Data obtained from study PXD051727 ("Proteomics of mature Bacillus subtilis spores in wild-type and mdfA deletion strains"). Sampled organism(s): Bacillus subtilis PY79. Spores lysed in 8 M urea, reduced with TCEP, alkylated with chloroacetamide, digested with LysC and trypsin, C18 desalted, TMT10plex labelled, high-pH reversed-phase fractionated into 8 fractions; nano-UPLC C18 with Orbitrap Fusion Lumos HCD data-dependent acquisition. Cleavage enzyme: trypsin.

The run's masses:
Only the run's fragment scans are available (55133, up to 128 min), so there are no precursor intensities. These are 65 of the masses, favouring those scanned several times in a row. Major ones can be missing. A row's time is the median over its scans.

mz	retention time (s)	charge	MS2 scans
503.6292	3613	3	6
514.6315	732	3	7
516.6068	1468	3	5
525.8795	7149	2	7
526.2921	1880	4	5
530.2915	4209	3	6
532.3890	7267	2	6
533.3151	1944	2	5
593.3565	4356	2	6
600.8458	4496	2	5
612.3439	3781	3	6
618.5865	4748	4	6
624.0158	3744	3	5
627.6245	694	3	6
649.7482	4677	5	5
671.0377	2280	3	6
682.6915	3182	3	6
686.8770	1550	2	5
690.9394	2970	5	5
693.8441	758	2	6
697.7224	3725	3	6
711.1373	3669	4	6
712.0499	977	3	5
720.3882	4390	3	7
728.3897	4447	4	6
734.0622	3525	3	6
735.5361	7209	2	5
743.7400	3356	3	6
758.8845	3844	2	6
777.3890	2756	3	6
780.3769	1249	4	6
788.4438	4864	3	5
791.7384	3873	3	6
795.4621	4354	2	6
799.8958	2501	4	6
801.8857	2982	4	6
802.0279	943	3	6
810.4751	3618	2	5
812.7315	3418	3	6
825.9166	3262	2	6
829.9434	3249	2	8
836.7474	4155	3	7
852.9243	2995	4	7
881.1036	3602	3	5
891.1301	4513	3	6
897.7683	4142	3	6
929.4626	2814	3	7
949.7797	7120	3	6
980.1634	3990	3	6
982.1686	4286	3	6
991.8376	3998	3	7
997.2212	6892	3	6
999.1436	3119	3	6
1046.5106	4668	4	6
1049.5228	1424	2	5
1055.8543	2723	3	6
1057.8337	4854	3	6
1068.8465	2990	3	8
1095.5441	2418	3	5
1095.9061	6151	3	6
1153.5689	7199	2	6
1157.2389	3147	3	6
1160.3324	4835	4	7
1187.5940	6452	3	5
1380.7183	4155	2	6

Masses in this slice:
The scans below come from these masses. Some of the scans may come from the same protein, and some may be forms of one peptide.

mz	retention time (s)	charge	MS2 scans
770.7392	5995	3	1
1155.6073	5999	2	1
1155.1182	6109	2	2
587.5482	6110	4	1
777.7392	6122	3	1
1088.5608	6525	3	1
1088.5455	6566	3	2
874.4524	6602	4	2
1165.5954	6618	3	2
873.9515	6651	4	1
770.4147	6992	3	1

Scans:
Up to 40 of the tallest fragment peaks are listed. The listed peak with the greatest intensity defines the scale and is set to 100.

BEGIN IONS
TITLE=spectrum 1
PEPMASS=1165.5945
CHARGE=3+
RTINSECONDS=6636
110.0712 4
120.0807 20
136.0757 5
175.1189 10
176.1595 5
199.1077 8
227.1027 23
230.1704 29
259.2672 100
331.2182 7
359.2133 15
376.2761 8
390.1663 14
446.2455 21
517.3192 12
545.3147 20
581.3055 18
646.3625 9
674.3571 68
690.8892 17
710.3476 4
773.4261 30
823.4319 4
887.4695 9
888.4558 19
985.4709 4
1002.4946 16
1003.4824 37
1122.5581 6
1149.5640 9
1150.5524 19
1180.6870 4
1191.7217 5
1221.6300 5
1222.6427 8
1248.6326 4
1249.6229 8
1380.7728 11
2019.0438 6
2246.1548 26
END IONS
Fragment ions:
120.08,imm(F)
136.08,imm(Y)
175.12,y1
199.11,int(PE-CO)
227.10,int(PE)
230.17,intact tag
331.22,a1
359.21,b1
390.17,int(PEY)
446.25,b2
517.32,a3
545.31,b3
581.31,y5
646.36,y9-H2O(2+)
674.36,b4
690.89,y10(2+)
710.35,y6
773.43,b5
823.43,y7
888.46,b6
985.47,b7-H2O
1003.48,b7
1122.56,a8
1150.55,b8
1180.69,y8
1221.63,a9
1249.62,b9
1380.77,y10
2246.15,y17
Rank 1: (+229.16)-ESVEVN(+0.98)N(+0.98)FVPEYLTFDAEK(+229.16)LEGTFTR
ID confidence: 0.80
Competing matches: (+229.16)-ESVEVNN(+0.98)FVPEYLTFDAEK(+229.16)LEGTFTR at M+1 [0.10]; (+229.16)-ESVEVN(+0.98)NFVPEYLTFDAEK(+229.16)LEGTFTR at M+1 [0.10]
Either deamidation, or the instrument picked a heavier isotope.

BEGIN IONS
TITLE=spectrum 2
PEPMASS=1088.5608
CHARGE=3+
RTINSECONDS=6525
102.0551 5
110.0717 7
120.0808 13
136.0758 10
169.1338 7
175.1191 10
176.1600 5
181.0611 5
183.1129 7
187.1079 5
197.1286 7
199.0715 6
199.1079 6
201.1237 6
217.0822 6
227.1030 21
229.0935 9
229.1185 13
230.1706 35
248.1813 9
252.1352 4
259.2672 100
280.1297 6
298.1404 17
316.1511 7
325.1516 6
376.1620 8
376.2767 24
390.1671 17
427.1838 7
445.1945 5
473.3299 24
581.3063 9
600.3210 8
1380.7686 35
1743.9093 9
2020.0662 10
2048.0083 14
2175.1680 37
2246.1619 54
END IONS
Fragment ions:
102.06,a1
120.08,imm(F)
136.08,imm(Y)
175.12,y1
199.07,b2-H2O
217.08,b2
230.17,intact tag
298.14,b3-H2O
316.15,b3
376.16,int(NNF)
390.17,int(PEY)
427.18,b4-H2O
445.19,b4
581.31,y5
1380.77,y10
1743.91,y13
2020.07,y15
2246.16,y17
Rank 1: ESVEVNNFVPEYLTFDAEK(+229.16)LEGTFTR
ID confidence: 0.90

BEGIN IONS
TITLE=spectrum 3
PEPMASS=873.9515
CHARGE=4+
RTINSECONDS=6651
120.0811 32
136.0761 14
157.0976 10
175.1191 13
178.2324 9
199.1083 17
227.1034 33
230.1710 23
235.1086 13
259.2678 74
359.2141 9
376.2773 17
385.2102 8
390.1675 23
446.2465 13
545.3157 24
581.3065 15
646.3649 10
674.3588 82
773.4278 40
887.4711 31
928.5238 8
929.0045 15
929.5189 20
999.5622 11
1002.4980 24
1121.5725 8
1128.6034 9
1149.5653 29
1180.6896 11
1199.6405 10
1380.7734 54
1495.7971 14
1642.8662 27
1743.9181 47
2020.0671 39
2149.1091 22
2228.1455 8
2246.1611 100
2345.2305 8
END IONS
Relative to scan 2, this peptide measures about 229.12 Da heavier. Shared peaks include scan 2's y1, y5, y10, y13, y15 and y17.
Fragment ions:
120.08,imm(F)
136.08,imm(Y)
175.12,y1
199.11,int(PE-CO)
227.10,int(PE)
230.17,intact tag
359.21,b1
390.17,int(PEY)
446.25,b2
545.32,b3
581.31,y5
646.36,y9-H2O(2+)
674.36,b4
773.43,b5
887.47,b6
929.00,y14(2+)
1180.69,y8
1380.77,y10
1495.80,y11
1642.87,y12
1743.92,y13
2020.07,y15
2149.11,y16
2228.15,y17-H2O
2246.16,y17
2345.23,y18
Rank 1: (+229.16)-ESVEVNNFVPEYLTFDAEK(+229.16)LEGTFTR
ID confidence: 0.99

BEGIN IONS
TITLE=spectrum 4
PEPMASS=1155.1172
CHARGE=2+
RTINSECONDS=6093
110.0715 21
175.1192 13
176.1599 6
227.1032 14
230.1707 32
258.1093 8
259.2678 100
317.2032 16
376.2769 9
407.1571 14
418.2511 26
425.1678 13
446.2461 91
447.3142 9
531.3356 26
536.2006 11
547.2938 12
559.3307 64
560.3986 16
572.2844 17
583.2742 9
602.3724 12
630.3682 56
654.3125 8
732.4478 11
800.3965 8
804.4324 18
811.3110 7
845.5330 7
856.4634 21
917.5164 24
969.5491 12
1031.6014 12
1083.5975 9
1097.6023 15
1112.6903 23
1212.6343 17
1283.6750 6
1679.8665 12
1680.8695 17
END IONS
Fragment ions:
175.12,y1
227.10,int(PE)
230.17,intact tag
317.20,b1
418.25,a2
446.25,b2
531.34,a3
559.33,b3
572.28,y4
583.27,int(PEINE)
602.37,a4
630.37,b4
654.31,int(PEINEA)
800.40,y6
856.46,b6
969.55,b7
1083.60,b8
1097.60,y9
1212.63,b9
1283.68,b10
1679.87,y14
1680.87,y14 13C
Rank 1: (+229.16)-SELAPEINEALIVEFYSR
ID confidence: 0.99

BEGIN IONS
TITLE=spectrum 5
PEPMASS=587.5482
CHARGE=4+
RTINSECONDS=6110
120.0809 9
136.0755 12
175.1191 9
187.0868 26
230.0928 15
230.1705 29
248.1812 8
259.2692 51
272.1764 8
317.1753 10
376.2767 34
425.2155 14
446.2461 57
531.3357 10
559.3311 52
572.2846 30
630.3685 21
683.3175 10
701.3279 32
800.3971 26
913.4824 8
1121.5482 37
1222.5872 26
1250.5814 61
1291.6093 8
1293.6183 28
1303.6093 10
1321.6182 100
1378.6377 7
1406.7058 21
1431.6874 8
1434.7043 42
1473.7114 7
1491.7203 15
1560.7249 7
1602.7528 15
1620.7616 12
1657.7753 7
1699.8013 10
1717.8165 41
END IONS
Compared with scan 4, this peptide measures about 37.94 Da heavier. Recurring here: scan 4's b2, b3, b4, y1, y4 and y6. Shifted by that mass: that scan's b9 to 1250.58, b10 to 1321.62, y14 to 1717.82.
Fragment ions:
120.08,imm(F)
136.08,imm(Y)
175.12,y1
230.17,intact tag
425.22,y3
446.25,b2
531.34,a3
559.33,b3
572.28,y4
630.37,b4
683.32,y5-H2O
701.33,y5
800.40,y6
913.48,y7
1222.59,a9
1250.58,b9
1293.62,a10
1303.61,b10-H2O
1321.62,b10
1378.64,y11
1406.71,a11
1434.70,b11
1473.71,y12-H2O
1491.72,y12
1602.75,y13-H2O
1620.76,y13
1699.80,y14-H2O
1717.82,y14
Rank 1: (+229.16)-SELAPEINEALIVEFYSR with a calcium ion in place of two protons (+37.947 Da) (unlocalised)
ID confidence: 0.90

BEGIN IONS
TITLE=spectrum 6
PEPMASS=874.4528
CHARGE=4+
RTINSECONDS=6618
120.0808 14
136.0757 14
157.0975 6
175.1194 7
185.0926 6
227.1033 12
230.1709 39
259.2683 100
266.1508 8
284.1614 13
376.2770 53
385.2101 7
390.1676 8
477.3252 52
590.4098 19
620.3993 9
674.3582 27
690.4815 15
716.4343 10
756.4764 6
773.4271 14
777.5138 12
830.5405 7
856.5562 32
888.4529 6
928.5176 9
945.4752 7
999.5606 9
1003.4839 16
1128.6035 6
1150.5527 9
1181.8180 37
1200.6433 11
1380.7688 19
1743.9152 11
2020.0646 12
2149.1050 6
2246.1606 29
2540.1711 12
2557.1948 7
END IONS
Compared with scan 3, the neutral mass is about 2.01 Da heavier. The peaks in common include scan 3's b4, b5, y1, y10, y13, y15, y16 and y17.
Fragment ions:
120.08,imm(F)
136.08,imm(Y)
175.12,y1
230.17,intact tag
390.17,int(PEY)
674.36,b4
773.43,b5
888.45,b6
1003.48,b7
1150.55,b8
1380.77,y10
1743.92,y13
2020.06,y15
2149.11,y16
2246.16,y17
Rank 1: (+229.16)-ESVEVN(+0.98)N(+0.98)FVPEYLTFDAEK(+229.16)LEGTFTR
ID confidence: 0.85

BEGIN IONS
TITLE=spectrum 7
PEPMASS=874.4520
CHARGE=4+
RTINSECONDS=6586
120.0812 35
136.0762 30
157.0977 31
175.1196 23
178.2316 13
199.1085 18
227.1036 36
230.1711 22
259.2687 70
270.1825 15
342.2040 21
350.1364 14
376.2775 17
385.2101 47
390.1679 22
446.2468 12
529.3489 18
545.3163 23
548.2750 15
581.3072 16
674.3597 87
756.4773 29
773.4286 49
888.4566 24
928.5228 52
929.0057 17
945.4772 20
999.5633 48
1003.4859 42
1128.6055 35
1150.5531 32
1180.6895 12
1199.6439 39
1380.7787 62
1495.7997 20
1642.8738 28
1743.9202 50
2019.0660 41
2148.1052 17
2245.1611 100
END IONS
Same precursor as scan 6. The peaks in common include that scan's b4, b5, b6, b7, b8, y1, y10 and y13.
Fragment ions:
120.08,imm(F)
136.08,imm(Y)
175.12,y1
199.11,int(PE-CO)
227.10,int(PE)
230.17,intact tag
390.17,int(PEY)
446.25,b2
545.32,b3
581.31,y5
674.36,b4
773.43,b5
888.46,b6
929.01,y14(2+)
1003.49,b7
1150.55,b8
1180.69,y8
1380.78,y10
1495.80,y11
1642.87,y12
1743.92,y13
Rank 1: (+229.16)-ESVEVN(+0.98)N(+0.98)FVPEYLTFDAEK(+229.16)LEGTFTR
ID confidence: 0.98

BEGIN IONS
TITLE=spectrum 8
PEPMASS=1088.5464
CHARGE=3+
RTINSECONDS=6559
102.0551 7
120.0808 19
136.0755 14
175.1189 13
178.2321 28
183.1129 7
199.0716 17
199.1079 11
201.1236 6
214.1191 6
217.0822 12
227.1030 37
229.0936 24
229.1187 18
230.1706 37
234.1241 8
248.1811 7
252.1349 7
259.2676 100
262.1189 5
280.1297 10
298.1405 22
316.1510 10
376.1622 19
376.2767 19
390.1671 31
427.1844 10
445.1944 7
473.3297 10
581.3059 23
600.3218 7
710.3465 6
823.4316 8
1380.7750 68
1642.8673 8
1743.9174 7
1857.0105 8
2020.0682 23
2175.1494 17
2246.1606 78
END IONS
Same precursor as scan 2. Shared peaks include scan 2's b3, b4, y1, y5, y10, y13, y15 and y17.
Fragment ions:
102.06,a1
120.08,imm(F)
136.08,imm(Y)
175.12,y1
199.07,b2-H2O
199.11,int(PE-CO)
201.12,int(VE-CO)
214.12,int(VN)
217.08,b2
227.10,int(PE)
229.09,int(NN)
229.12,int(VE)
230.17,intact tag
234.12,int(NF-CO)
262.12,int(NF)
298.14,b3-H2O
316.15,b3
376.16,int(NNF)
390.17,int(PEY)
427.18,b4-H2O
445.19,b4
581.31,y5
710.35,y6
823.43,y7
1380.78,y10
1642.87,y12
1743.92,y13
1857.01,y14
2020.07,y15
2246.16,y17
Rank 1: ESVEVNNFVPEYLTFDAEK(+229.16)LEGTFTR
ID confidence: 0.99

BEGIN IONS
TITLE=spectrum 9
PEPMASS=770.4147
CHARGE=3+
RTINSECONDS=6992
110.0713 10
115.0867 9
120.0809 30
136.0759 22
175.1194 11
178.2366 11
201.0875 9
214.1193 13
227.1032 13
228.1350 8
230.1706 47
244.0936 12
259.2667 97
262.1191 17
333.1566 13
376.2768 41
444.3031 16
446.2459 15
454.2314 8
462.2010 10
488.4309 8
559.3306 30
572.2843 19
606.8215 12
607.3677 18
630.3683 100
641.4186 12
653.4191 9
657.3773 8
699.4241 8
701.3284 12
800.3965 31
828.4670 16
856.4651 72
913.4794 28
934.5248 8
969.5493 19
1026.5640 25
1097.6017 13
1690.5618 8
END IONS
The same neutral mass as scan 4, at another charge, but 15 min later. The peaks in common include scan 4's b3, b4, b6, b7, y1, y4, y6 and y9.
Fragment ions:
120.08,imm(F)
136.08,imm(Y)
175.12,y1
201.09,int(EA)
227.10,int(PE)
228.14,int(IN)
230.17,intact tag
244.09,int(NE)
446.25,b2
454.23,int(PEIN)
559.33,b3
572.28,y4
630.37,b4
701.33,y5
800.40,y6
828.47,a6
856.47,b6
913.48,y7
969.55,b7
1026.56,y8
1097.60,y9
Rank 1: (+229.16)-SELAPEINEALIVEFYSR
ID confidence: 0.99

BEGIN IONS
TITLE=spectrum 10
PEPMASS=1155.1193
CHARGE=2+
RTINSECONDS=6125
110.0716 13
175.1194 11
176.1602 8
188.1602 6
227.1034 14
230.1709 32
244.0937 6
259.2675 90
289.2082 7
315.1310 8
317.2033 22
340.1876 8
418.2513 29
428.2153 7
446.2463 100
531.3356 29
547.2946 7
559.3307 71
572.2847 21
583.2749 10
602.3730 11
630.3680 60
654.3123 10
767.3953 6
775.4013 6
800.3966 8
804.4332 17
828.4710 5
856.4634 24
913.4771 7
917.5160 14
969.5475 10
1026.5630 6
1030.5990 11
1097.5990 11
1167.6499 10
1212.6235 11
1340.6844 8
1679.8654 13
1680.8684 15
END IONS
Same neutral mass as scan 9, at another charge, but 14 min earlier. Shared peaks include scan 9's b6, b7, y1, y4, y6, y7, y8 and y9.
Fragment ions:
175.12,y1
227.10,int(PE)
230.17,intact tag
244.09,int(NE)
289.21,a1
315.13,int(NEA)
317.20,b1
340.19,int(PEI)
418.25,a2
428.22,int(INEA)
446.25,b2
531.34,a3
559.33,b3
572.28,y4
583.27,int(PEINE)
602.37,a4
630.37,b4
654.31,int(PEINEA)
800.40,y6
828.47,a6
856.46,b6
913.48,y7
969.55,b7
1026.56,y8
1097.60,y9
1212.62,b9
1340.68,y11
1679.87,y14
1680.87,y14 13C
Rank 1: (+229.16)-SELAPEINEALIVEFYSR
ID confidence: 0.99

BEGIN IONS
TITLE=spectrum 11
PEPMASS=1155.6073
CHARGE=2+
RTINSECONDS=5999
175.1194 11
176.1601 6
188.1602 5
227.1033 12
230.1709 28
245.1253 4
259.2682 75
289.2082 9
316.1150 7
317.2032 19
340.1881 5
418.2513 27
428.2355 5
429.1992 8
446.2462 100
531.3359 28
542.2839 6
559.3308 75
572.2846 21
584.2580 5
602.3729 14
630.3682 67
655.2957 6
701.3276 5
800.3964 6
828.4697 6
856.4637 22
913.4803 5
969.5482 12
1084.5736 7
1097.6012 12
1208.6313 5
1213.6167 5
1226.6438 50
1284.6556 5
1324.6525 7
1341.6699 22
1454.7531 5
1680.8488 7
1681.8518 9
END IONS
Relative to scan 10, this peptide measures about 0.98 Da heavier. The peaks in common include that scan's b4, b6, b7, y1, y4, y6, y7 and y9. Shifted by that mass: scan 10's b9 to 1213.62, y11 to 1341.67, y14 to 1680.85.
Fragment ions:
175.12,y1
227.10,int(PE)
230.17,intact tag
245.13,y2-NH3
289.21,a1
316.12,int(N(+0.98)EA)
317.20,b1
340.19,int(PEI)
418.25,a2
428.24,b2-H2O
429.20,int(IN(+0.98)EA)
446.25,b2
531.34,a3
559.33,b3
572.28,y4
584.26,int(PEIN(+0.98)E)
602.37,a4
630.37,b4
655.30,int(PEIN(+0.98)EA)
701.33,y5
800.40,y6
828.47,a6
856.46,b6
913.48,y7
969.55,b7
1084.57,b8
1097.60,y9
1208.63,y10-H2O
1213.62,b9
1226.64,y10
1284.66,b10
1324.65,y11-NH3
1341.67,y11
1454.75,y12
1680.85,y14
1681.85,y14 13C
Rank 1: (+229.16)-SELAPEIN(+0.98)EALIVEFYSR
ID confidence: 0.99

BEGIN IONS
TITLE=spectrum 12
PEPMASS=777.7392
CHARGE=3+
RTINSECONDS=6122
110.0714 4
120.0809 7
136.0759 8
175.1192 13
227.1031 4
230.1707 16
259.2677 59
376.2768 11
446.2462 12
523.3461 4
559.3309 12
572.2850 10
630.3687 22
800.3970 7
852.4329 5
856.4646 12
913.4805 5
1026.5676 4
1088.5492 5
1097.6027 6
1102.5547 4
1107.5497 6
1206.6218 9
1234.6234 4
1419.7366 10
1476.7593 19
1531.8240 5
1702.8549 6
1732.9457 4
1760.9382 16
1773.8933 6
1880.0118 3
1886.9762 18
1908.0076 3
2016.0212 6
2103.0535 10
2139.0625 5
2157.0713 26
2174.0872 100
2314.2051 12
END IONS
Compared with scan 10, the neutral mass is about 21.97 Da heavier. Recurring here: scan 10's b3, b4, y1, y4, y6, y7, y8 and y9.
Fragment ions:
120.08,imm(F)
136.08,imm(Y)
175.12,y1
230.17,intact tag
446.25,b2
559.33,b3
572.29,y4
630.37,b4
800.40,y6
913.48,y7
1026.57,y8
1088.55,b8-NH3
1097.60,y9
1206.62,a9
1234.62,b9
1531.82,b12
Rank 1: (+229.16)-SELAPEINEALIVEFYSR plus a sodium ion in place of a proton (+21.982 Da), site not determined
ID confidence: 0.90

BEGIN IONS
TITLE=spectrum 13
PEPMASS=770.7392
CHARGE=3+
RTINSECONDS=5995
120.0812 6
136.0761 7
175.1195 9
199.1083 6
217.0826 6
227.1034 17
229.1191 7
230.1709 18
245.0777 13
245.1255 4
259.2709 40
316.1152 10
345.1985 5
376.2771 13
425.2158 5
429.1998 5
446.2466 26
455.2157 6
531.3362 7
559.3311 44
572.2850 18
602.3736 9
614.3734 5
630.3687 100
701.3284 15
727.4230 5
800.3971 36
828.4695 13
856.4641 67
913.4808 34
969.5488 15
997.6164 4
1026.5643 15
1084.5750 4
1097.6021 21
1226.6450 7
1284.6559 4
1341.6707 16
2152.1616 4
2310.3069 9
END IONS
Same neutral mass as scan 11, in a different charge state and at about the same time. Shared peaks include scan 11's y1, y4, y5, y6, y7, y9, y10 and y11.
Fragment ions:
120.08,imm(F)
136.08,imm(Y)
175.12,y1
199.11,int(PE-CO)
217.08,int(N(+0.98)E-CO)
227.10,int(PE)
229.12,int(IN(+0.98))
230.17,intact tag
245.08,int(N(+0.98)E)
245.13,y2-NH3
316.12,int(N(+0.98)EA)
425.22,y3
429.20,int(IN(+0.98)EA)
446.25,b2
455.22,int(PEIN(+0.98))
531.34,a3
559.33,b3
572.29,y4
602.37,a4
630.37,b4
701.33,y5
727.42,b5
800.40,y6
828.47,a6
856.46,b6
913.48,y7
969.55,b7
1026.56,y8
1084.58,b8
1097.60,y9
1226.65,y10
1284.66,b10
1341.67,y11
Rank 1: (+229.16)-SELAPEIN(+0.98)EALIVEFYSR
ID confidence: 0.99

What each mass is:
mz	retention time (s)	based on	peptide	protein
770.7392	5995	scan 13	(+229.16)-SELAPEIN(+0.98)EALIVEFYSR	rpsD
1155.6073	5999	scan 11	(+229.16)-SELAPEIN(+0.98)EALIVEFYSR	rpsD
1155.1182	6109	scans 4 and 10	(+229.16)-SELAPEINEALIVEFYSR	rpsD
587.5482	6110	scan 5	(+229.16)-SELAPEINEALIVEFYSR, carrying a calcium ion in place of two protons (+37.947 Da) at an undetermined site	rpsD
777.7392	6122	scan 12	(+229.16)-SELAPEINEALIVEFYSR, carrying a sodium ion in place of a proton (+21.982 Da) at an undetermined site	rpsD
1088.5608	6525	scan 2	ESVEVNNFVPEYLTFDAEK(+229.16)LEGTFTR	rpsD
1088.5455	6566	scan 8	ESVEVNNFVPEYLTFDAEK(+229.16)LEGTFTR	rpsD
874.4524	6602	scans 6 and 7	(+229.16)-ESVEVN(+0.98)N(+0.98)FVPEYLTFDAEK(+229.16)LEGTFTR	rpsD
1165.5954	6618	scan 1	(+229.16)-ESVEVN(+0.98)N(+0.98)FVPEYLTFDAEK(+229.16)LEGTFTR (uncertain)	rpsD
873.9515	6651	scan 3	(+229.16)-ESVEVNNFVPEYLTFDAEK(+229.16)LEGTFTR	rpsD
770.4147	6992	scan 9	(+229.16)-SELAPEINEALIVEFYSR	rpsD

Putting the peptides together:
- Scans 1, 2, 3, 4, 5, 6, 7, 8, 9, 10, 11, 12 and 13: 2 peptides of Small ribosomal subunit protein uS4 (rpsD, P21466). These scans cover residues 153-178 and 183-200 of its 200 residues.